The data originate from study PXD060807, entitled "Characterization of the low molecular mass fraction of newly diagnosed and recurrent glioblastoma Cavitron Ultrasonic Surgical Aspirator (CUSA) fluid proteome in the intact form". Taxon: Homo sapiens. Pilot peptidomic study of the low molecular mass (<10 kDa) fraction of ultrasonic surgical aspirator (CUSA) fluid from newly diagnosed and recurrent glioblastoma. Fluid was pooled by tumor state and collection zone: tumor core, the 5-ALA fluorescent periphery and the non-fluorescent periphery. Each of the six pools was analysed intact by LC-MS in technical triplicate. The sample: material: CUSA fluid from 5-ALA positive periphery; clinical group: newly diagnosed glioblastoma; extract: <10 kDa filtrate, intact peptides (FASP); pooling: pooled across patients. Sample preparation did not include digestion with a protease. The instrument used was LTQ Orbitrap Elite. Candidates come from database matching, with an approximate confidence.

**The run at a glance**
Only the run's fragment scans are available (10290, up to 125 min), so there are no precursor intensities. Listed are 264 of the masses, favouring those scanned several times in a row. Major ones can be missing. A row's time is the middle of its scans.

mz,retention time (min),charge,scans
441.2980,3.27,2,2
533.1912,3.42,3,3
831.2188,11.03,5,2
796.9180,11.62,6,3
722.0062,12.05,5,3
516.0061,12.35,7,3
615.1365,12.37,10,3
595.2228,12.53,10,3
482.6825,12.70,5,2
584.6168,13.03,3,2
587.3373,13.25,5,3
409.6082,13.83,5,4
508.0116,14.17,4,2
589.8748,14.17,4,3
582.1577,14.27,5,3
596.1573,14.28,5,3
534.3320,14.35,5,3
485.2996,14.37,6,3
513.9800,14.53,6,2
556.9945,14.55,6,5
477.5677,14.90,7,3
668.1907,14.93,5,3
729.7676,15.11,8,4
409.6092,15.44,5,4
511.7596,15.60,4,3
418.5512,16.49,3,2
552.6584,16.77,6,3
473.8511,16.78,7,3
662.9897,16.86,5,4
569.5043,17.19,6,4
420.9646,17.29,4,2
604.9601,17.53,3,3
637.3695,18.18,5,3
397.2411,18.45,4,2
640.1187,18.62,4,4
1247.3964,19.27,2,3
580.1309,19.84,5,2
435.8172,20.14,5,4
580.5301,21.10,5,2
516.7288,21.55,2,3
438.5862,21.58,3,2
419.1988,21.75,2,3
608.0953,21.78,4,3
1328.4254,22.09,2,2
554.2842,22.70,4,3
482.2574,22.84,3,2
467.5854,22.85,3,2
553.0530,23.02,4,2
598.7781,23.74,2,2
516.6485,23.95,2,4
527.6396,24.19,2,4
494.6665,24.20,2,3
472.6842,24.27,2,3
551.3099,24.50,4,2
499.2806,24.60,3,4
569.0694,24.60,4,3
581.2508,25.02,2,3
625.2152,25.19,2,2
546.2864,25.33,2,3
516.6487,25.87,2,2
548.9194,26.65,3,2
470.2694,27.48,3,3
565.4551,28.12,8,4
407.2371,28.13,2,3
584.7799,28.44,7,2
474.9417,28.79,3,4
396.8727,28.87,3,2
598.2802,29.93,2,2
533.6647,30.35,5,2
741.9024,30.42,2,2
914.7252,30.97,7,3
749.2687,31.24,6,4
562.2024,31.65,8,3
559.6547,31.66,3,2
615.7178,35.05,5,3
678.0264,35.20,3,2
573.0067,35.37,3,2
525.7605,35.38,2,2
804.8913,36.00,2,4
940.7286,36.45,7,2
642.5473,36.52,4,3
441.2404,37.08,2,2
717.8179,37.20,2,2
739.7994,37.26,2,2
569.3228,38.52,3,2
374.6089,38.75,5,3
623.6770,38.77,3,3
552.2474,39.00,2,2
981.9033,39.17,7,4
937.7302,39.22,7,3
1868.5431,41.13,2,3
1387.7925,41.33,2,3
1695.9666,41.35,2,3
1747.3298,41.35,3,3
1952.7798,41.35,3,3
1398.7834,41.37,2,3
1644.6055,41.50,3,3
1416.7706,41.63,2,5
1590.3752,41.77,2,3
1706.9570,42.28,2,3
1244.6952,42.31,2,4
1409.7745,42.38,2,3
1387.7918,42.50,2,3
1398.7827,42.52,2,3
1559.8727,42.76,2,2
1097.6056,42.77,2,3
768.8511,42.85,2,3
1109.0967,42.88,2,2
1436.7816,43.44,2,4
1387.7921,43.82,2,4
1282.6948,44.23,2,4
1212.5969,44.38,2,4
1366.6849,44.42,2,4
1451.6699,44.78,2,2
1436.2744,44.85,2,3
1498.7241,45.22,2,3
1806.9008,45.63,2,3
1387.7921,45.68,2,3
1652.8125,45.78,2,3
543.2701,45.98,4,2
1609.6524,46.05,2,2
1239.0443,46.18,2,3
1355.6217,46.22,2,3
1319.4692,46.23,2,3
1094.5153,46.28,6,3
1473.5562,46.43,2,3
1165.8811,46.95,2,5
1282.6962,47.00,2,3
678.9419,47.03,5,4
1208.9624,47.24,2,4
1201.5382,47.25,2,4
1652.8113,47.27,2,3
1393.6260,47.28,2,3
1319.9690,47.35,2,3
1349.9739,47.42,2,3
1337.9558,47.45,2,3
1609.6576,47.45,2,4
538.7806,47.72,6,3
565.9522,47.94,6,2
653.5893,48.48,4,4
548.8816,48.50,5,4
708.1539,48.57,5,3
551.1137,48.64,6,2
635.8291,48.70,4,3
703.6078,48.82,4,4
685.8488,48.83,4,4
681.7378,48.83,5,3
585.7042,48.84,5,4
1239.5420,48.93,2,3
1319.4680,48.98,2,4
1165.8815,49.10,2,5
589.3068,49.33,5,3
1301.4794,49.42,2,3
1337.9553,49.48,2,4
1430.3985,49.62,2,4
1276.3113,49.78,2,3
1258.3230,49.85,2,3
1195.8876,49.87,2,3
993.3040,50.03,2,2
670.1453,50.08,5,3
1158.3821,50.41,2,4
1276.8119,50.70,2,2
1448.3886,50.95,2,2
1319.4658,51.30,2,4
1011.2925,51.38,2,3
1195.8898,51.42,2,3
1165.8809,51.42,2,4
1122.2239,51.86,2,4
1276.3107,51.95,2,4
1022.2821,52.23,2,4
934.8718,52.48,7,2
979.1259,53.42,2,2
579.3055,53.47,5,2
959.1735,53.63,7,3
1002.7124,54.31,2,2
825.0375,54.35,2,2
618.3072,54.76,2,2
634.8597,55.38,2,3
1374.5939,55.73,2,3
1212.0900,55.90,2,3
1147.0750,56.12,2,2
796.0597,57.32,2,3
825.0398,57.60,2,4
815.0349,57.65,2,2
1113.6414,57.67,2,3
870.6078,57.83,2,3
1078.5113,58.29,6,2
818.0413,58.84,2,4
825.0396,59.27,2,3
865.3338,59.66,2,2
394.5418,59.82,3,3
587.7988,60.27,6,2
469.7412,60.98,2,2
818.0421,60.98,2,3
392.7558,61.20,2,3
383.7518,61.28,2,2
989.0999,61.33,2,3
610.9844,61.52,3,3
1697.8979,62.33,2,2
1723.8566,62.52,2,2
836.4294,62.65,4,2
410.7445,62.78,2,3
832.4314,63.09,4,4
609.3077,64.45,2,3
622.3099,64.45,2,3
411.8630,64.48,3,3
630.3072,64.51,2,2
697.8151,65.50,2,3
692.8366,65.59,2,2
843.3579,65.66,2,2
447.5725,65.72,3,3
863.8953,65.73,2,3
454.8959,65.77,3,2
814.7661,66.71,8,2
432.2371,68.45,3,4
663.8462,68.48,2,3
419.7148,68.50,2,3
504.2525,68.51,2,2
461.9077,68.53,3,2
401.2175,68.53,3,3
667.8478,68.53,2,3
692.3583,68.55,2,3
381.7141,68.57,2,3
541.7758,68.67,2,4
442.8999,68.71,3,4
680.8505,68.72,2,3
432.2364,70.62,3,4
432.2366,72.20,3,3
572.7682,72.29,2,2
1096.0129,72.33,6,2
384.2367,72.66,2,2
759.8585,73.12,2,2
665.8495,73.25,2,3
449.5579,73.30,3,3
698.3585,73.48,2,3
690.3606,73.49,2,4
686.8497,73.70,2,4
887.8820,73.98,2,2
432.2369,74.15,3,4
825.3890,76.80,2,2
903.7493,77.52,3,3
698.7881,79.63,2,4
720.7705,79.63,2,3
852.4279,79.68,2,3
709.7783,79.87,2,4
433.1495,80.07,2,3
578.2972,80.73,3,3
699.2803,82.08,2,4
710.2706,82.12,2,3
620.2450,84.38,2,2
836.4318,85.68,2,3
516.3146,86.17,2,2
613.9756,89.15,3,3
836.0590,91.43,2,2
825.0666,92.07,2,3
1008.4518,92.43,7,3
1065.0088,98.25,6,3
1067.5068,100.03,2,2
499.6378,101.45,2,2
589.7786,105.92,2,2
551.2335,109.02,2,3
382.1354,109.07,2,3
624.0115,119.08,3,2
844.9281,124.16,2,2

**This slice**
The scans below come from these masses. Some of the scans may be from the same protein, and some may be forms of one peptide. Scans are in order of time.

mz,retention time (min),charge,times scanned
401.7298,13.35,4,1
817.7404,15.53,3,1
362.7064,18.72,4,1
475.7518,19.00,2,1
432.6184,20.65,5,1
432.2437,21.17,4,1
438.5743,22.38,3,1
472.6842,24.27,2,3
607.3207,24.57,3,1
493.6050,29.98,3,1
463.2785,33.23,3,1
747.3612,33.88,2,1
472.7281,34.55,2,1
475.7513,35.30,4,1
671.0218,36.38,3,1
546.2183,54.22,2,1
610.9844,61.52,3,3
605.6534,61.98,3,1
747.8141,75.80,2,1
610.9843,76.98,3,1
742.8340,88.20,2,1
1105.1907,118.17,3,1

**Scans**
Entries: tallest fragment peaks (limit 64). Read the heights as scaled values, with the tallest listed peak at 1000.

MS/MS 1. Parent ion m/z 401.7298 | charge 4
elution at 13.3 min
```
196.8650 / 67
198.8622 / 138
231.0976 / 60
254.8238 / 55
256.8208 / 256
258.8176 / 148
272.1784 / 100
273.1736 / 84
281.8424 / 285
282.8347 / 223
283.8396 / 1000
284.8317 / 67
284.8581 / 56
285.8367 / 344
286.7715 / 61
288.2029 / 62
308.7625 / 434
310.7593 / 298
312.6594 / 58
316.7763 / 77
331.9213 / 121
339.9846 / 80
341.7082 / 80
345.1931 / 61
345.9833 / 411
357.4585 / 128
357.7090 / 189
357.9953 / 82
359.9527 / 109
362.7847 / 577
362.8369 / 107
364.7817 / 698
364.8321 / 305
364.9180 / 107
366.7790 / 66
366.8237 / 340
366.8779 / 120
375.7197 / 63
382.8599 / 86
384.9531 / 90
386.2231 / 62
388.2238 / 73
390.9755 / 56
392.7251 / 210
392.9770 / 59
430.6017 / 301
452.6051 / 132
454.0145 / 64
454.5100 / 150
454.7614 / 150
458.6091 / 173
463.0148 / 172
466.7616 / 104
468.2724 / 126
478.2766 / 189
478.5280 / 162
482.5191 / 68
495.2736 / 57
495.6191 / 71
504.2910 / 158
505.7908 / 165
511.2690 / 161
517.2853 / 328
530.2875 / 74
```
Top candidate: TEKLVTSKGDKELR, 70%; alternatively something else, 30%
Protein: Fibrinogen alpha chain (FGA, P02671), if the peptide is right
Peaks accounted for: 231.0976 -> b2; 273.1736 -> y4^2; 288.2029 -> y2; 345.1931 -> y9^3; 458.6091 -> y12^3; 466.7616 -> y8^2; 517.2853 -> y9^2; 530.2875 -> b10^2

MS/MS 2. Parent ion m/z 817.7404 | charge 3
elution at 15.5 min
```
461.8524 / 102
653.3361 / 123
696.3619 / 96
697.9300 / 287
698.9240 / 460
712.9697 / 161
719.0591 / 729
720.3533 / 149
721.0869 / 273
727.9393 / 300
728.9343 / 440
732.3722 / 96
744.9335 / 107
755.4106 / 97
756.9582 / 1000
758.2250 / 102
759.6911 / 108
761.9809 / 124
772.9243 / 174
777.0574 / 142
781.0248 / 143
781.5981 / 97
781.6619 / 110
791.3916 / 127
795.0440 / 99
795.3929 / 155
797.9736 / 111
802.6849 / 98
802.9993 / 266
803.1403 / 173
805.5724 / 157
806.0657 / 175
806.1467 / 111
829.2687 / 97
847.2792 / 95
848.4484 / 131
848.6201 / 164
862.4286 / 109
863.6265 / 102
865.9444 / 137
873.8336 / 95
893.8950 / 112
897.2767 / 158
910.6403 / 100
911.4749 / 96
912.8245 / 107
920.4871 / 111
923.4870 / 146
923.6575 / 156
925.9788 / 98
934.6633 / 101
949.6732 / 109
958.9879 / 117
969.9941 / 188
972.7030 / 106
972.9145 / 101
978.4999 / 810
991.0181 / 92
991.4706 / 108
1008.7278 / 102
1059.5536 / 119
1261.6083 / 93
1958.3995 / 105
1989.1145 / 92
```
Top candidate: [-17.0265]-QQQQPQQQRGAAKEAAGKSSGPTS, 90%
Protein: Heterogeneous nuclear ribonucleoprotein U (HNRNPU, Q00839)
Peaks accounted for: 720.3533 -> y8; 791.3916 -> y9; 795.3929 -> b14^2; 862.4286 -> y10; 865.9444 -> y18^2; 958.9879 -> b18^2; 969.9941 -> y20-NH3^2; 978.4999 -> y20^2; 991.4706 -> y11; 1261.6083 -> b11

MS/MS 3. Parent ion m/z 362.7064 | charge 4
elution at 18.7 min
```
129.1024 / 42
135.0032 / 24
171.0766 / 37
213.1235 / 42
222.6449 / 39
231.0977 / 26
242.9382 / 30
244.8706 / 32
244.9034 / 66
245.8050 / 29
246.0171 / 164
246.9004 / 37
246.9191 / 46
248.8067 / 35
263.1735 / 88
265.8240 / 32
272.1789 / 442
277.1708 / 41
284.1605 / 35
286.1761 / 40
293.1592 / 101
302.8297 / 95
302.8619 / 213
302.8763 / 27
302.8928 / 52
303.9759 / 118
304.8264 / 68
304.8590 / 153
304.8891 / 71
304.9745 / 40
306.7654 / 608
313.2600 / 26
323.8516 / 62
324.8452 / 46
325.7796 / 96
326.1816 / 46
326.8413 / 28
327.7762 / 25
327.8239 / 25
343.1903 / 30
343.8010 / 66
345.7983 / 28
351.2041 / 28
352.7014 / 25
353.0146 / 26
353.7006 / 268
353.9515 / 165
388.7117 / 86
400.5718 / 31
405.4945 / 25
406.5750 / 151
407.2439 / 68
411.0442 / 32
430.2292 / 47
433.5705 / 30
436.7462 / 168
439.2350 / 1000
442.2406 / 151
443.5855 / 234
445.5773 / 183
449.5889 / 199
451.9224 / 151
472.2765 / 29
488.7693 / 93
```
Top candidate: TEKLVTSKGDKEL, 90%
Protein: Fibrinogen alpha chain (FGA, P02671)
Peaks accounted for: 231.0977 -> b2; 277.1708 -> b5-H2O^2; 286.1761 -> b5^2; 293.1592 -> y8^3; 326.1816 -> y9^3; 388.7117 -> y7^2; 406.5750 -> y11^3; 430.2292 -> y8-H2O^2; 439.2350 -> y8^2; 449.5889 -> y12^3; 472.2765 -> b4; 488.7693 -> y9^2

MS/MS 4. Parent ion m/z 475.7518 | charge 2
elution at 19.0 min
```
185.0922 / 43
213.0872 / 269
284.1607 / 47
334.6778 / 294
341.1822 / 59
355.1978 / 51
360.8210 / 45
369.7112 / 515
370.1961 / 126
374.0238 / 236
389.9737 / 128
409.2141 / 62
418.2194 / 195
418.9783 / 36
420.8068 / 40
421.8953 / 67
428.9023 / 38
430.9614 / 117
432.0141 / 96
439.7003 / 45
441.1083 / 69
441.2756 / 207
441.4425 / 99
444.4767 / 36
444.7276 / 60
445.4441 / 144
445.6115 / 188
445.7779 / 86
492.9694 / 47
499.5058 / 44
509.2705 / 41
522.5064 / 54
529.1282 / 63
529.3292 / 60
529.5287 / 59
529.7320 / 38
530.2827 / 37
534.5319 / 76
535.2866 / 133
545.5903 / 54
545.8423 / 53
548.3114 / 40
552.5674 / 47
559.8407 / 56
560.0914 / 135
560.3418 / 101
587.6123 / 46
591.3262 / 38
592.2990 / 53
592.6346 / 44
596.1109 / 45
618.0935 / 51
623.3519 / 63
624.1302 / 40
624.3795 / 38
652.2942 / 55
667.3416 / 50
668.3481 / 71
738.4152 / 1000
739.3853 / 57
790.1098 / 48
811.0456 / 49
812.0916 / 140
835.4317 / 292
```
Top candidate: PDPAKSAPAP, 90%
Protein: Histone H2B type 1-H (H2BC9, Q93079) (or a close relative)
Peaks accounted for: 185.0922 -> a2; 213.0872 -> b2; 284.1607 -> y3; 355.1978 -> y4; 369.7112 -> y8^2; 409.2141 -> b9-H2O^2; 418.2194 -> b9^2; 509.2705 -> b5; 623.3519 -> y7-H2O; 667.3416 -> b7; 738.4152 -> y8; 835.4317 -> b9

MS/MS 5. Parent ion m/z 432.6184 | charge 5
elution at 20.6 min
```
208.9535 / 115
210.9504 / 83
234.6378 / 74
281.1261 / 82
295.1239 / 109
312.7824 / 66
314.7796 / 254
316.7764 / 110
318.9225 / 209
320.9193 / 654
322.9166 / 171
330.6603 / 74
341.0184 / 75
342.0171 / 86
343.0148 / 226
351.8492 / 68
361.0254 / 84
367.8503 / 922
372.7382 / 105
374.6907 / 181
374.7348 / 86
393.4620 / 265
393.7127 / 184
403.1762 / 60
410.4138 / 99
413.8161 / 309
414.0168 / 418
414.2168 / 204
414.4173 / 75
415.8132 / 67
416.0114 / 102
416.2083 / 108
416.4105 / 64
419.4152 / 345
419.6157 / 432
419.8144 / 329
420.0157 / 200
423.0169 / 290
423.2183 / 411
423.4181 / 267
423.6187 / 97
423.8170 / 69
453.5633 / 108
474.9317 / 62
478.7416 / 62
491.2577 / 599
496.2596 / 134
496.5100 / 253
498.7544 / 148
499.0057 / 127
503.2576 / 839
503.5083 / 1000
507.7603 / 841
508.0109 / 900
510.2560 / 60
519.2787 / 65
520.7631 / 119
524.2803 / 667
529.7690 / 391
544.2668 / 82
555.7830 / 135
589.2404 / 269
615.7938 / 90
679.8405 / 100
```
Top candidate: MRDGEVIKESKQEHKDVM, 90%
Protein: Glial fibrillary acidic protein (GFAP, P14136)
Peaks accounted for: 295.1239 -> b5^2; 367.8503 -> y9^3; 403.1762 -> b3; 453.5633 -> y11^3; 491.2577 -> y12^3; 498.7544 -> y8-H2O^2; 507.7603 -> y8^2; 520.7631 -> b9-H2O^2; 524.2803 -> y13^3; 529.7690 -> b9^2; 589.2404 -> b5; 615.7938 -> y10^2; 679.8405 -> y11^2

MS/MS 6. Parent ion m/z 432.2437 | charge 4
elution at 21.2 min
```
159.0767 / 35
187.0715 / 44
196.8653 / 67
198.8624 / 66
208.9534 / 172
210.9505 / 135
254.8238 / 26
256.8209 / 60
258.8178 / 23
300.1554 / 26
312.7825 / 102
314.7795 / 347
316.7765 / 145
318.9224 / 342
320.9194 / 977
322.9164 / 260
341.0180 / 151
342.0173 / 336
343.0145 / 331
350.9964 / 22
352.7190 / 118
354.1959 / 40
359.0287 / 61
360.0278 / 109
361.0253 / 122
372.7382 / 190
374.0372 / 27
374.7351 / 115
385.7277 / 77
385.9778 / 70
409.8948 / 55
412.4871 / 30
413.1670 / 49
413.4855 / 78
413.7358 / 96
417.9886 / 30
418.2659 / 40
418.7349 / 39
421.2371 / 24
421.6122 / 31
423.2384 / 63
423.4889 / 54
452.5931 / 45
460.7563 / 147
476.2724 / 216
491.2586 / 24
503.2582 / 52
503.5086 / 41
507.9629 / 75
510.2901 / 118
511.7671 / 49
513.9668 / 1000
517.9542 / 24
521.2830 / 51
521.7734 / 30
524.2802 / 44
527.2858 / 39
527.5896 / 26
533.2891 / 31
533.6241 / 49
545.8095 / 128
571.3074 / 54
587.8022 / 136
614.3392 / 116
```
Top candidate: GELAKHAVSEGTKAVTK, 99%
Protein: Histone H2B type 1-H (H2BC9, Q93079) (or a close relative)
Peaks accounted for: 159.0767 -> a2; 187.0715 -> b2; 300.1554 -> b3; 352.7190 -> y7^2; 354.1959 -> b7^2; 385.7277 -> y15^4; 385.9778 -> y15^4+i; 409.8948 -> y12^3; 417.9886 -> y16^4; 418.2659 -> y4; 452.5931 -> y13^3; 460.7563 -> y9^2; 476.2724 -> y14^3; 503.2582 -> b10-NH3^2; 510.2901 -> y10^2; 511.7671 -> b10^2; 513.9668 -> y15^3; 527.2858 -> b16^3; 545.8095 -> y11^2; 614.3392 -> y12^2

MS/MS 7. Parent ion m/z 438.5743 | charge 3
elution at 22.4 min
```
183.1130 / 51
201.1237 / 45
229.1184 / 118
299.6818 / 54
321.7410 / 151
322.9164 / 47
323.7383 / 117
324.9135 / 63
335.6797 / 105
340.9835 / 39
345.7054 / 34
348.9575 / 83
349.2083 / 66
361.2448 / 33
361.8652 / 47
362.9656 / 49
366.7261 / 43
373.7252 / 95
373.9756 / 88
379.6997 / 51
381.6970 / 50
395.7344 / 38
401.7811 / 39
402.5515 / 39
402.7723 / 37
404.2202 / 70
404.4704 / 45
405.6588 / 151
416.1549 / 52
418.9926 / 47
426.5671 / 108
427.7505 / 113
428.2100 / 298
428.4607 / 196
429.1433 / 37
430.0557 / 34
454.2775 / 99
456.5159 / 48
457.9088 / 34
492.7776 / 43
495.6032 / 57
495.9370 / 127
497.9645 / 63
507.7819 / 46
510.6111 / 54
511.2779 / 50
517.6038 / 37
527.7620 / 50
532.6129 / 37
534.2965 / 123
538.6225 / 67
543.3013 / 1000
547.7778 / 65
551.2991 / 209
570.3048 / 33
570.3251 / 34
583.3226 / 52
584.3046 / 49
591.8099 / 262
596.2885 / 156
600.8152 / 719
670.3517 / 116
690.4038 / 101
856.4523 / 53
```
Top candidate: LDTKSVSEGHLK, 99%
Protein: Glial fibrillary acidic protein (GFAP, P14136)
Peaks accounted for: 201.1237 -> a2; 229.1184 -> b2; 335.6797 -> y6^2; 454.2775 -> y4; 492.7776 -> y9^2; 527.7620 -> b10^2; 534.2965 -> y10-H2O^2; 543.3013 -> y10^2; 583.3226 -> y5; 584.3046 -> b11^2; 591.8099 -> y11-H2O^2; 600.8152 -> y11^2; 670.3517 -> y6; 856.4523 -> y8

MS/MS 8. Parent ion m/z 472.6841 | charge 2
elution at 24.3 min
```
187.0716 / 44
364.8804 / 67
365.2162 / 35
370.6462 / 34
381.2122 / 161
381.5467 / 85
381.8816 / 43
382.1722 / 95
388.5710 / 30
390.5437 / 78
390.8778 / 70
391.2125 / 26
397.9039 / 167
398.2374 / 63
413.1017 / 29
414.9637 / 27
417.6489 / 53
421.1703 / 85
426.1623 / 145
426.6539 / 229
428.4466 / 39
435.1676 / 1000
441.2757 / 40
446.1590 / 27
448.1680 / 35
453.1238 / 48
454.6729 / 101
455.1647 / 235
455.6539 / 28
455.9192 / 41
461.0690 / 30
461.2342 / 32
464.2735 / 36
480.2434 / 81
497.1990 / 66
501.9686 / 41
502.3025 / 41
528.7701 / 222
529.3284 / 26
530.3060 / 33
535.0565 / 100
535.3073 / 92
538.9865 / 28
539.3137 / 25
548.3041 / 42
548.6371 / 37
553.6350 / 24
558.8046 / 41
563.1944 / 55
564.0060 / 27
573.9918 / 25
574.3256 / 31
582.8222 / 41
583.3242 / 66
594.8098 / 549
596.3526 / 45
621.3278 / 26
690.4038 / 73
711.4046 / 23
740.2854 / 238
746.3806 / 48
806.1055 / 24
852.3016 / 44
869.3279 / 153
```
Top candidate: [-17.0265]-QGVNDNEEG, 90%
Protein: Fibrinogen beta chain (FGB, P02675)
Peaks accounted for: 187.0716 -> y2-H2O; 382.1722 -> b4; 448.1680 -> y4; 497.1990 -> b5; 563.1944 -> y5; 740.2854 -> b7; 852.3016 -> b8-NH3; 869.3279 -> b8

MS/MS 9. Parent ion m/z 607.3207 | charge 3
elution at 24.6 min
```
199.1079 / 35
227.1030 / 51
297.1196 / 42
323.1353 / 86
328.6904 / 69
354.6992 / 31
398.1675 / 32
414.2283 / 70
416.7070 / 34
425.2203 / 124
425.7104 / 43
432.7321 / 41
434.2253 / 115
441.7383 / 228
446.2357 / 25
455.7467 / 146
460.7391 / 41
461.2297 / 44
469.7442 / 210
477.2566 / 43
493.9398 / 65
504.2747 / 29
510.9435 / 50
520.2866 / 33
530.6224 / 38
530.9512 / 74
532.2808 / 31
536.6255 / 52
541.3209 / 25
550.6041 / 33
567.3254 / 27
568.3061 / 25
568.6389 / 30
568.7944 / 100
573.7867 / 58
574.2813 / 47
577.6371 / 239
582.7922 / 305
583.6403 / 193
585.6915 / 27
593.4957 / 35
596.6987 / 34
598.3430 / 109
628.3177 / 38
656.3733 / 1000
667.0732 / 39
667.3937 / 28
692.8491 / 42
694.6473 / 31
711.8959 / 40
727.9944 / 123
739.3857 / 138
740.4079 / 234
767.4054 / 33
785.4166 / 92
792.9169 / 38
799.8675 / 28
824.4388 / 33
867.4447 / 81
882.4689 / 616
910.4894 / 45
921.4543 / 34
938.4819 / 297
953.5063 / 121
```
Top candidate: [-17.0265]-QTQGGRKQAPEPLRAEA, 99%
Protein: Nestin (NES, P48681)
Peaks accounted for: 199.1079 -> int. PE-CO; 227.1030 -> int. PE; 323.1353 -> b3-H2O; 328.6904 -> y6^2; 398.1675 -> b4; 425.2203 -> b8-H2O^2; 425.7104 -> b8-NH3^2; 432.7321 -> y8-H2O^2; 434.2253 -> b8^2; 441.7383 -> y8^2; 446.2357 -> y4; 460.7391 -> b9-H2O^2; 461.2297 -> b9-NH3^2; 469.7442 -> b9^2; 477.2566 -> y9^2; 493.9398 -> y14^3; 532.2808 -> y10-H2O^2; 536.6255 -> y15^3; 567.3254 -> int. PLRAE; 573.7867 -> b11-H2O^2; 574.2813 -> b11-NH3^2; 582.7922 -> b11^2; 656.3733 -> y6; 711.8959 -> y13^2; 739.3857 -> b7; 740.4079 -> y14^2; 767.4054 -> y7-H2O; 785.4166 -> y7; 792.9169 -> b15-NH3^2; 867.4447 -> b8; 882.4689 -> y8; 910.4894 -> a9; 921.4543 -> b9-NH3; 938.4819 -> b9; 953.5063 -> y9

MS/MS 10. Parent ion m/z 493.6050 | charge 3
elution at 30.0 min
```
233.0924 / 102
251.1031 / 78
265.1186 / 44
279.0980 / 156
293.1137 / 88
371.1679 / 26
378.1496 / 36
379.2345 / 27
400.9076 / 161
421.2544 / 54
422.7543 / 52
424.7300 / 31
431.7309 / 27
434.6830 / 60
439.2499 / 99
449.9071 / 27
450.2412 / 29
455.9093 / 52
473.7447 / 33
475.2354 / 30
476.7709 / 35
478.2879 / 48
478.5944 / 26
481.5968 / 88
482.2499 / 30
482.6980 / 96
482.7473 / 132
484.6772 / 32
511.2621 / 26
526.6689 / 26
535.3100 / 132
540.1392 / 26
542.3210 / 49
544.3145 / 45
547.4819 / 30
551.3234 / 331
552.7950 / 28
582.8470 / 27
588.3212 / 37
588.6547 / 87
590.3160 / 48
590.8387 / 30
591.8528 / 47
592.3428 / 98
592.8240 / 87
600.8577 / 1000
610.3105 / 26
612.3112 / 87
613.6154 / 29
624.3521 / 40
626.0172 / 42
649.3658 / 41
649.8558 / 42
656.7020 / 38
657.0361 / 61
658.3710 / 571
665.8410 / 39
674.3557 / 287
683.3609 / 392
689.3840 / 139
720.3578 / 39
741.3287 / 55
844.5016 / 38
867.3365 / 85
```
Top candidate: YDVEKNNSRIKL, 99%
Protein: Histone H1.4 (H1-4, P10412) (or a close relative)
Peaks accounted for: 251.1031 -> a2; 279.0980 -> b2; 400.9076 -> y10^3; 422.7543 -> y7^2; 439.2499 -> y11^3; 478.2879 -> y8-NH3^2; 542.3210 -> y9-H2O^2; 551.3234 -> y9^2; 591.8528 -> y10-H2O^2; 592.3428 -> y10-NH3^2; 600.8577 -> y10^2; 610.3105 -> b10^2; 649.3658 -> y11-H2O^2; 649.8558 -> y11-NH3^2; 658.3710 -> y11^2; 665.8410 -> b11-NH3^2; 674.3557 -> b11^2; 844.5016 -> y7

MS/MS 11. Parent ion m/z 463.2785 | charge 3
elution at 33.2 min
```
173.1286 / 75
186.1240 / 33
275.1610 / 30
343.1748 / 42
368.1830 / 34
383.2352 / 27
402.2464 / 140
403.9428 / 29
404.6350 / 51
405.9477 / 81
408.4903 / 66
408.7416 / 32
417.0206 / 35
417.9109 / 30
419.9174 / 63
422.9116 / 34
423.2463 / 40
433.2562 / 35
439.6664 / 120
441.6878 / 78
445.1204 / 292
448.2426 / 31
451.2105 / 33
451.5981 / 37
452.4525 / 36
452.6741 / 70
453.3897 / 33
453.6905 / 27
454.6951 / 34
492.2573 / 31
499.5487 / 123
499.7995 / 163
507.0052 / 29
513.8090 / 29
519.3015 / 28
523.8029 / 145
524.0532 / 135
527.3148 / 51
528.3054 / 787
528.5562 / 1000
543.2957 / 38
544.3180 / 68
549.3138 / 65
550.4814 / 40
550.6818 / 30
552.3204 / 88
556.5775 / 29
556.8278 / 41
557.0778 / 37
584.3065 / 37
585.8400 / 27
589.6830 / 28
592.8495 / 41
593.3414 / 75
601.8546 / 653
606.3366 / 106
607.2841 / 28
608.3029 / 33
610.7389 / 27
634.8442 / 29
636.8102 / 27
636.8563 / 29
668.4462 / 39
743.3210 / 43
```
Top candidate: GKVKVGVNGFGRIG, 90%
Protein: Glyceraldehyde-3-phosphate dehydrogenase (GAPDH, P04406)
Peaks accounted for: 186.1240 -> b2; 275.1610 -> y5^2; 383.2352 -> b8-NH3^2; 402.2464 -> y4; 549.3138 -> y5; 552.3204 -> y11^2; 593.3414 -> y12-NH3^2; 601.8546 -> y12^2; 606.3366 -> y6; 668.4462 -> b7

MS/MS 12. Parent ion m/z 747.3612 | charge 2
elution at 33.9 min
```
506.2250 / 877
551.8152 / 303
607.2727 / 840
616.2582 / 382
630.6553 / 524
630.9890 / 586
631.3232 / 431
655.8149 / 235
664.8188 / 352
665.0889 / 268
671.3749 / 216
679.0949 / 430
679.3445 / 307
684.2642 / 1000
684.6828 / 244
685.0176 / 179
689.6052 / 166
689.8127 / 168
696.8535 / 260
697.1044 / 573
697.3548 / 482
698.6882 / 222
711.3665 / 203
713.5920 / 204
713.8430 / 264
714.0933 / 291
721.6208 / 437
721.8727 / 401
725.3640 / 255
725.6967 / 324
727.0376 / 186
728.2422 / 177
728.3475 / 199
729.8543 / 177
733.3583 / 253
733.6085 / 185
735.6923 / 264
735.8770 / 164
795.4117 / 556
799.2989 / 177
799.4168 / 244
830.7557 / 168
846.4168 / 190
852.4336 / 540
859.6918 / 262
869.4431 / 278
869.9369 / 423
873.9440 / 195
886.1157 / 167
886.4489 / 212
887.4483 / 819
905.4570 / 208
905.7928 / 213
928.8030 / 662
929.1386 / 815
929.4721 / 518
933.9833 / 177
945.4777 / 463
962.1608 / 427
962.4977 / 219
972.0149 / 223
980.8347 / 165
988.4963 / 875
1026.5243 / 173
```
Top candidate: LVNKESSETPDQF, 90%
Protein: CD44 antigen (CD44, P16070)
Peaks accounted for: 506.2250 -> y4; 607.2727 -> y5; 655.8149 -> b12-H2O^2; 664.8188 -> b12^2; 671.3749 -> b6; 869.4431 -> b8-H2O; 887.4483 -> b8; 988.4963 -> b9

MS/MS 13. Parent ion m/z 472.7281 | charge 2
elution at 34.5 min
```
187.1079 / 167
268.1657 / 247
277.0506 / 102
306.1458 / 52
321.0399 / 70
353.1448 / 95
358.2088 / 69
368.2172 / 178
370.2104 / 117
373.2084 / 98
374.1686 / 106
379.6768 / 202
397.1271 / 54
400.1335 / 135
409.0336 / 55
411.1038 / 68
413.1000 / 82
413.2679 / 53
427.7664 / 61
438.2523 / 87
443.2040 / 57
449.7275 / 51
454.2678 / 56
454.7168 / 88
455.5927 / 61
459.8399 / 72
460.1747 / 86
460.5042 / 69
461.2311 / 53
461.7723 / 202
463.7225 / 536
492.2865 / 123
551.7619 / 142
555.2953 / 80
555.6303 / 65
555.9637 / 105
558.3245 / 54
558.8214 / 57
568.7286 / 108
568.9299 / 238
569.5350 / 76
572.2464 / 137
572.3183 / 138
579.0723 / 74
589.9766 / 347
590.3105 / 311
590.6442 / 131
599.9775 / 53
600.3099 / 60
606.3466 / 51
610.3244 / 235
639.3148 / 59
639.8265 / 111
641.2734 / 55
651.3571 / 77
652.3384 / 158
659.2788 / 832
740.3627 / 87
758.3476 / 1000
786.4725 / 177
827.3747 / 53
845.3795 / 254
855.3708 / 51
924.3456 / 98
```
Top candidate: VSVSEHTW, 99%
Protein: Ankyrin-1 (ANK1, P16157)
Peaks accounted for: 187.1079 -> b2; 268.1657 -> b3-H2O; 306.1458 -> y2; 373.2084 -> b4; 379.6768 -> y6^2; 443.2040 -> y3; 463.7225 -> p-H2O^2; 572.2464 -> y4; 639.3148 -> b6; 641.2734 -> y5-H2O; 659.2788 -> y5; 740.3627 -> b7; 758.3476 -> y6; 827.3747 -> y7-H2O; 845.3795 -> y7

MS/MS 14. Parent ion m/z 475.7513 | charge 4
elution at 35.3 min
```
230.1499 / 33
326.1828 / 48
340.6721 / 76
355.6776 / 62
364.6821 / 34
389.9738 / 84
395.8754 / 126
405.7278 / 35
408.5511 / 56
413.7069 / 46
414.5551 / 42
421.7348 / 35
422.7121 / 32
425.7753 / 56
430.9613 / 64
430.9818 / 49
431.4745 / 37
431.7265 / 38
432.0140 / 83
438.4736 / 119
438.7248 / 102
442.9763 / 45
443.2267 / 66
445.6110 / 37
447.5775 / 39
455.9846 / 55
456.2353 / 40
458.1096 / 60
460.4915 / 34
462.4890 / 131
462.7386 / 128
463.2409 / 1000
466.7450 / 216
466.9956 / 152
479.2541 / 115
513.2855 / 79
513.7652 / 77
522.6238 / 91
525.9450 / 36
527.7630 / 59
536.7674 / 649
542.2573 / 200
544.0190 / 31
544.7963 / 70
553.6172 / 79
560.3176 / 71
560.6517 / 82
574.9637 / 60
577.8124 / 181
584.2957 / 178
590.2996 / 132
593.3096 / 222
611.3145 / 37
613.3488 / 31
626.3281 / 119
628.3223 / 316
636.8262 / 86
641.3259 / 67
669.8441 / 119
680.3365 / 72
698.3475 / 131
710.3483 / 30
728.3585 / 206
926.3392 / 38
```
Top candidate: QIRETSLDTKSVSEGHL, 99%
Protein: Glial fibrillary acidic protein (GFAP, P14136)
Peaks accounted for: 230.1499 -> int. TK; 326.1828 -> y3; 355.6776 -> y7-H2O^2; 364.6821 -> y7^2; 395.8754 -> y11^3; 405.7278 -> b7-H2O^2; 463.2409 -> b8-H2O^2; 479.2541 -> y9^2; 513.7652 -> b9-H2O^2; 527.7630 -> y10-H2O^2; 536.7674 -> y10^2; 542.2573 -> y5; 553.6172 -> y15^3; 577.8124 -> b10-H2O^2; 590.2996 -> b16^3; 593.3096 -> y11^2; 611.3145 -> b5-NH3; 636.8262 -> y12^2; 641.3259 -> y6; 698.3475 -> b6-NH3; 710.3483 -> y7-H2O; 728.3585 -> y7

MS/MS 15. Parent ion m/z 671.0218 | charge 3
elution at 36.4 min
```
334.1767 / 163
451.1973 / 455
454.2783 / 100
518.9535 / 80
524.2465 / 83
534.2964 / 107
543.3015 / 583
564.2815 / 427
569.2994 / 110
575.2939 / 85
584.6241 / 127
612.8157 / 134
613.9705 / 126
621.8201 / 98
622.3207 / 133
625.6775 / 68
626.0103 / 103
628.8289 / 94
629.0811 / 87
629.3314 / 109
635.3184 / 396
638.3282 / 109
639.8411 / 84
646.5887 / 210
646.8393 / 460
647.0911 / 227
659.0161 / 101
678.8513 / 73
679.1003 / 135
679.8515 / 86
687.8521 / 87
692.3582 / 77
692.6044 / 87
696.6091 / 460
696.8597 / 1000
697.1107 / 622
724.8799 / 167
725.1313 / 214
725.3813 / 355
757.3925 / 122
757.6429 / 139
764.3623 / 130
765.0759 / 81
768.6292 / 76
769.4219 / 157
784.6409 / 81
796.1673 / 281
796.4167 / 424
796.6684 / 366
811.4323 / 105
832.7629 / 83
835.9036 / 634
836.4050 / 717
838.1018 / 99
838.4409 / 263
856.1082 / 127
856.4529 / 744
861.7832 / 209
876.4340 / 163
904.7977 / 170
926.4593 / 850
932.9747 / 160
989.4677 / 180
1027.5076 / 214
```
Compared with scan 7, this peptide measures about 697.34 Da heavier. Shared peaks include scan 7's y4, y8 and y10^2. Shifted by that mass, divided by the ion's charge: scan 7's b2 to 926.4593 (b8 here), b10^2 to 876.4340 (b16^2 here), b11^2 to 932.9747 (b17^2 here).
Top candidate: [-17.0265]-QIRETSLDTKSVSEGHLK, 90%
Protein: Glial fibrillary acidic protein (GFAP, P14136)
Peaks accounted for: 454.2783 -> y4; 534.2964 -> y10-H2O^2; 543.3015 -> y10^2; 569.2994 -> b10-H2O^2; 612.8157 -> b11-H2O^2; 621.8201 -> b11^2; 622.3207 -> b11^2+i; 692.3582 -> y13-NH3^2; 769.4219 -> y7; 811.4323 -> b7; 838.4409 -> y8-H2O; 856.4529 -> y8; 876.4340 -> b16^2; 926.4593 -> b8; 932.9747 -> b17^2; 1027.5076 -> b9

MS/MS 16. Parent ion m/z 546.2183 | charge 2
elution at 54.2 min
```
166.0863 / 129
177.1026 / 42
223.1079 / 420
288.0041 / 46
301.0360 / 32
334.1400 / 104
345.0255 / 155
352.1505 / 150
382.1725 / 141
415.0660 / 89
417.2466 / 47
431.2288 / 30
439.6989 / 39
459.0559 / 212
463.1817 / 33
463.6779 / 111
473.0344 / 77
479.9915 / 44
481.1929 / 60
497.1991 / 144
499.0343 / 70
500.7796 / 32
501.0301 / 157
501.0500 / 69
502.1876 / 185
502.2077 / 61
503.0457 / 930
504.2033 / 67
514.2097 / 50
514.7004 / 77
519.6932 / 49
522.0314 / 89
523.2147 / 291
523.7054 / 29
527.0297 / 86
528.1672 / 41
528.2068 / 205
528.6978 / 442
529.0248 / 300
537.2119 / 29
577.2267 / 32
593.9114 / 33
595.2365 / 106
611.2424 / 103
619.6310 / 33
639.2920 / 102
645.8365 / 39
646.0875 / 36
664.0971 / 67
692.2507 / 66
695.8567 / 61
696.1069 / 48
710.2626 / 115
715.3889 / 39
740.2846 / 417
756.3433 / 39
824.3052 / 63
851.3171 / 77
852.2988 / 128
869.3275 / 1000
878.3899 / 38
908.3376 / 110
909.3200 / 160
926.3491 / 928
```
Compared with scan 8, this peptide measures about 147.07 Da heavier. Shared peaks include scan 8's b4, b5, b7 and b8. Moved by the same mass: scan 8's y4 to 595.2365 (y5 here), y5 to 710.2626 (y6 here).
Top candidate: [-17.0265]-QGVNDNEEGF, 99%
Protein: Fibrinogen beta chain (FGB, P02675)
Peaks accounted for: 166.0863 -> y1; 223.1079 -> y2; 334.1400 -> y3-H2O; 352.1505 -> y3; 382.1725 -> b4; 463.1817 -> y4-H2O; 481.1929 -> y4; 497.1991 -> b5; 537.2119 -> p-H2O^2; 577.2267 -> y5-H2O; 595.2365 -> y5; 611.2424 -> b6; 692.2507 -> y6-H2O; 710.2626 -> y6; 740.2846 -> b7; 824.3052 -> y7; 851.3171 -> b8-H2O; 852.2988 -> b8-NH3; 869.3275 -> b8; 908.3376 -> b9-H2O; 909.3200 -> b9-NH3; 926.3491 -> b9

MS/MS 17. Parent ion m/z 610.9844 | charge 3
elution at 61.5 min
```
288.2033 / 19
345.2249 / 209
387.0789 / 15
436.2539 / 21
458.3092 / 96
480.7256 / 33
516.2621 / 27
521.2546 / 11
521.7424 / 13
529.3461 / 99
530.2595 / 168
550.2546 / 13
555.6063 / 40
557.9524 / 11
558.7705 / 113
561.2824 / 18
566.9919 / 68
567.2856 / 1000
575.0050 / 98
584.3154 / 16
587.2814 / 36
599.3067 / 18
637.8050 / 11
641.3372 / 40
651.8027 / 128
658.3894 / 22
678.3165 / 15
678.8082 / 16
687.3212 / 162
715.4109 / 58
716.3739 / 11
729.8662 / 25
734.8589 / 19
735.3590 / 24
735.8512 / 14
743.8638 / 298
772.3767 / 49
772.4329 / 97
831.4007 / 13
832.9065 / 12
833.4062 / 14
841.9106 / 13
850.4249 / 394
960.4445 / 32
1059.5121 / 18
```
Top candidate: EDM[+15.9949]IRLGDLNEAGILR, 85%; alternatively something else, 15%
Protein: Unconventional myosin-VIIa (MYO7A, Q13402)
Peaks accounted for: 288.2033 -> y2; 458.3092 -> y4; 521.2546 -> b9-H2O^2; 521.7424 -> b9-NH3^2; 529.3461 -> y5; 530.2595 -> b9^2; 587.2814 -> b10^2; 651.8027 -> b11^2; 658.3894 -> y6; 678.3165 -> b12-H2O^2; 678.8082 -> b12-NH3^2; 687.3212 -> b12^2; 772.3767 -> b14^2; 772.4329 -> y7; 831.4007 -> b7; 1059.5121 -> b9

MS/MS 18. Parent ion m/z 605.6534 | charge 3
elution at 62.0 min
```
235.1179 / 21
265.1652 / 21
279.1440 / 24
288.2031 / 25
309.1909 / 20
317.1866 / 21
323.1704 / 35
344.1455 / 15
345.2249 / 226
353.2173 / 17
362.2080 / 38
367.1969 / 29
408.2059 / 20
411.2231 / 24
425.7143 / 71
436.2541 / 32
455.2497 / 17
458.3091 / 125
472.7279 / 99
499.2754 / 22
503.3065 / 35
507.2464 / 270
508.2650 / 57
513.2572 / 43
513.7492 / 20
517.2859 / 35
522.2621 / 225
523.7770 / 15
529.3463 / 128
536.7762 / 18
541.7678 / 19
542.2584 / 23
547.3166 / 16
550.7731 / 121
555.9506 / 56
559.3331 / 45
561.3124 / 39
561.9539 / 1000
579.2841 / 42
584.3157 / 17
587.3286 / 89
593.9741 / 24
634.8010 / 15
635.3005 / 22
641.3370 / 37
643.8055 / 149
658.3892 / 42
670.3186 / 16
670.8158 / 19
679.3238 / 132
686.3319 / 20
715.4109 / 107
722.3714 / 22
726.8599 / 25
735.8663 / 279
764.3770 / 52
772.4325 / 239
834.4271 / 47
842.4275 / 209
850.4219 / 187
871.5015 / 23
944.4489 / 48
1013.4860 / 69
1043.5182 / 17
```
Against scan 17, the neutral mass is about 15.99 Da lighter. Shared peaks include scan 17's y2, y4, y5, y6 and y7. Moved by the same mass, divided by the ion's charge: that scan's b9 to 1043.5182, b9^2 to 522.2621, b10^2 to 579.2841, b11^2 to 643.8055, b12^2 to 679.3238.
Top candidate: EDMIRLGDLNEAGILR, 90%
Protein: Unconventional myosin-VIIa (MYO7A, Q13402)
Peaks accounted for: 288.2031 -> y2; 408.2059 -> b7^2; 458.3091 -> y4; 513.2572 -> b9-H2O^2; 513.7492 -> b9-NH3^2; 522.2621 -> b9^2; 529.3463 -> y5; 579.2841 -> b10^2; 634.8010 -> b11-H2O^2; 635.3005 -> b11-H2O^2+i; 643.8055 -> b11^2; 658.3892 -> y6; 670.3186 -> b12-H2O^2; 670.8158 -> b12-NH3^2; 679.3238 -> b12^2; 764.3770 -> b14^2; 772.4325 -> y7; 1043.5182 -> b9

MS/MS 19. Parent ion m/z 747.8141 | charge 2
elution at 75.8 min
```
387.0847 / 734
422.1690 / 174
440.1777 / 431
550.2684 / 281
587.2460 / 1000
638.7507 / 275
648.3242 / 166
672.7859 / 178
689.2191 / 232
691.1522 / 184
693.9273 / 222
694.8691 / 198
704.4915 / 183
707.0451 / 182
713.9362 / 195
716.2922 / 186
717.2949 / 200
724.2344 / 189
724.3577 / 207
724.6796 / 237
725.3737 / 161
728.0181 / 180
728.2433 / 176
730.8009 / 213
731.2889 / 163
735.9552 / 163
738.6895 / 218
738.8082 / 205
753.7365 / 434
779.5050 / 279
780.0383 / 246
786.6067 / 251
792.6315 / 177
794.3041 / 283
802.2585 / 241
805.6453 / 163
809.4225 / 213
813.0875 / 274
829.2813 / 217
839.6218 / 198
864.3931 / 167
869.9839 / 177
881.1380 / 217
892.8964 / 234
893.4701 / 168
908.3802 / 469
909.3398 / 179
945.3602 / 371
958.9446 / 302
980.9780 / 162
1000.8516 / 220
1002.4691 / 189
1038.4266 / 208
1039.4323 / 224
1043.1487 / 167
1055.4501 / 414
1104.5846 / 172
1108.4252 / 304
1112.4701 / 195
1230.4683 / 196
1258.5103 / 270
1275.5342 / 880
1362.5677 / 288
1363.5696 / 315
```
Top candidate: ISWYDNEFGYSN, 99%
Protein: Glyceraldehyde-3-phosphate dehydrogenase (GAPDH, P04406)
Peaks accounted for: 422.1690 -> y4-H2O; 440.1777 -> y4; 550.2684 -> b4; 587.2460 -> y5; 716.2922 -> y6; 738.8082 -> p-H2O^2; 908.3802 -> b7; 945.3602 -> y8; 1038.4266 -> b8-NH3; 1039.4323 -> b8-NH3+i; 1055.4501 -> b8; 1108.4252 -> y9; 1112.4701 -> b9; 1258.5103 -> b10-NH3; 1275.5342 -> b10; 1362.5677 -> b11; 1363.5696 -> b11+i

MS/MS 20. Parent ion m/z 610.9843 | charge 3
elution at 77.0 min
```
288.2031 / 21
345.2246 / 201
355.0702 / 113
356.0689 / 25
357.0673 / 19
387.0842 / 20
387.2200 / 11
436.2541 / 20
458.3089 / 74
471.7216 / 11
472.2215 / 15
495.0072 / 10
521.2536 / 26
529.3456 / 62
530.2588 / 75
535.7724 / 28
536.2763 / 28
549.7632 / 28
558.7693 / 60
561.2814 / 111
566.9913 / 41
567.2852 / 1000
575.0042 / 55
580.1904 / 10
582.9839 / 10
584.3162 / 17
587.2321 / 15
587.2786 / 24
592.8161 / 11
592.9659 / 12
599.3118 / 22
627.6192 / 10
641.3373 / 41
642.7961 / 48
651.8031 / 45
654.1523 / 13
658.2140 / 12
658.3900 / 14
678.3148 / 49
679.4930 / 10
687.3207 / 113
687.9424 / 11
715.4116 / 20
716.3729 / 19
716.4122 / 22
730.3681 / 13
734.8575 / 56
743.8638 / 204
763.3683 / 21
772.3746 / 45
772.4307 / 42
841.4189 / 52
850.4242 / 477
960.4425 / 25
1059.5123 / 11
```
Same precursor as scan 17, but 15 min later. The peaks in common include scan 17's b11^2, b12^2, b14^2, y2, y4, y5, y6 and y7.
Top candidate: EDM[+15.9949]IRLGDLNEAGILR, 85%; alternatively EDM[+15.9949]IRLGDLNEAIGLR, 5%
The order of two neighbouring residues is in doubt.
Protein: Unconventional myosin-VIIa (MYO7A, Q13402)
Peaks accounted for, taking the likeliest candidate: 288.2031 -> y2; 458.3089 -> y4; 521.2536 -> b9-H2O^2; 529.3456 -> y5; 530.2588 -> b9^2; 587.2786 -> b10^2; 642.7961 -> b11-H2O^2; 651.8031 -> b11^2; 658.3900 -> y6; 678.3148 -> b12-H2O^2; 687.3207 -> b12^2; 763.3683 -> b14-H2O^2; 772.3746 -> b14^2; 772.4307 -> y7; 1059.5123 -> b9

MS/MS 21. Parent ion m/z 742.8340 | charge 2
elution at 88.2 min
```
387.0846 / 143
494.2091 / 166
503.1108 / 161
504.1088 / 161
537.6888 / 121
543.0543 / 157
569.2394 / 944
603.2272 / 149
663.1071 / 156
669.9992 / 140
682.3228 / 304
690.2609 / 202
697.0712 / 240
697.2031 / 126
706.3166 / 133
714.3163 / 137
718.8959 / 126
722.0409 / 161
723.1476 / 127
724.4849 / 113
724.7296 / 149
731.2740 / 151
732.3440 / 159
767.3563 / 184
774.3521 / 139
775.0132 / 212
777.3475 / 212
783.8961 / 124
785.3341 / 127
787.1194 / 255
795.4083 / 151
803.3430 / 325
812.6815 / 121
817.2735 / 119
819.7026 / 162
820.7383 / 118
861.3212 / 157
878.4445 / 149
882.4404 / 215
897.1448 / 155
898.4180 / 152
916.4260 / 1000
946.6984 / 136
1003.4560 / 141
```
Top candidate: SEAEDASLLSFMQG, 90%
Protein: Apolipoprotein C-III (APOC3, P02656)
Peaks accounted for: 494.2091 -> int. SFMQ; 569.2394 -> y5; 603.2272 -> b6; 682.3228 -> y6; 690.2609 -> b7; 785.3341 -> b8-H2O; 795.4083 -> y7; 803.3430 -> b8; 882.4404 -> y8; 898.4180 -> b9-H2O; 916.4260 -> b9; 1003.4560 -> b10

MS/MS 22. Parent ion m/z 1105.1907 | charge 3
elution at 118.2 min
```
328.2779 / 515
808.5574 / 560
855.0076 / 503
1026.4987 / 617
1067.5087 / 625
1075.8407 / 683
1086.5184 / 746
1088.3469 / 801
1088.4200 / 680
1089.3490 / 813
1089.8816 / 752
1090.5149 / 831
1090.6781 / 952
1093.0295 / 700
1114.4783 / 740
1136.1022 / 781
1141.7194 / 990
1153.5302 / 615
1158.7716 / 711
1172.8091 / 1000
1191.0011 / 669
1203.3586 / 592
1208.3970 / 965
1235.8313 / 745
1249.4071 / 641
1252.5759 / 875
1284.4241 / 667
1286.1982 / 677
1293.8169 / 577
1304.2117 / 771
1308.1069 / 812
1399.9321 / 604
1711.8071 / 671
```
Top candidate: unidentified

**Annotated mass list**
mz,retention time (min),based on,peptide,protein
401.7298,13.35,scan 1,TEKLVTSKGDKELR (uncertain),"FGA, if the peptide is right"
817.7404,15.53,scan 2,[-17.0265]-QQQQPQQQRGAAKEAAGKSSGPTS,HNRNPU
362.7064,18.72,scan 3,TEKLVTSKGDKEL,FGA
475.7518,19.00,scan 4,PDPAKSAPAP,H2BC9 (or a close relative)
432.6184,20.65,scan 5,MRDGEVIKESKQEHKDVM,GFAP
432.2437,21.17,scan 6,GELAKHAVSEGTKAVTK,H2BC9 (or a close relative)
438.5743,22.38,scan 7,LDTKSVSEGHLK,GFAP
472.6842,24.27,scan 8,[-17.0265]-QGVNDNEEG,FGB
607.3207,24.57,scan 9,[-17.0265]-QTQGGRKQAPEPLRAEA,NES
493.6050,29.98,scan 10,YDVEKNNSRIKL,H1-4 (or a close relative)
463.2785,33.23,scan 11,GKVKVGVNGFGRIG,GAPDH
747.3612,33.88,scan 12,LVNKESSETPDQF,CD44
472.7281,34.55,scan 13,VSVSEHTW,ANK1
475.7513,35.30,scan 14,QIRETSLDTKSVSEGHL,GFAP
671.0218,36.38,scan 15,[-17.0265]-QIRETSLDTKSVSEGHLK,GFAP
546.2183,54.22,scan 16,[-17.0265]-QGVNDNEEGF,FGB
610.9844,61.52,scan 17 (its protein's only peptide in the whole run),EDM[+15.9949]IRLGDLNEAGILR,MYO7A (rests on one peptide)
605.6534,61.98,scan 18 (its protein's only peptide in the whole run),EDMIRLGDLNEAGILR,MYO7A (rests on one peptide)
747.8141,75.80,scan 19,ISWYDNEFGYSN,GAPDH
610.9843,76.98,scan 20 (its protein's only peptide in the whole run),EDM[+15.9949]IRLGDLNEAGILR,MYO7A (rests on one peptide)
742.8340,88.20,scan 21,SEAEDASLLSFMQG,APOC3
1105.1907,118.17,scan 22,unknown,-

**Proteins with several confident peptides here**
- Scans 4 and 6: 2 peptides of Histone H2B type 1-H (H2BC9, Q93079). These scans cover residues 2-11 and 105-121 of its 126 residues. Each could also come from a close relative.
- Scans 5, 7, 14 and 15: 4 peptides of Glial fibrillary acidic protein (GFAP, P14136). These scans cover residues 388-405 and 415-432 of its 432 residues.
- Scans 8 and 16: 2 peptides of Fibrinogen beta chain (FGB, P02675). These scans cover residues 31-40 of its 491 residues.
- Scans 11 and 19: 2 peptides of Glyceraldehyde-3-phosphate dehydrogenase (GAPDH, P04406). These scans cover residues 2-15 and 311-322 of its 335 residues.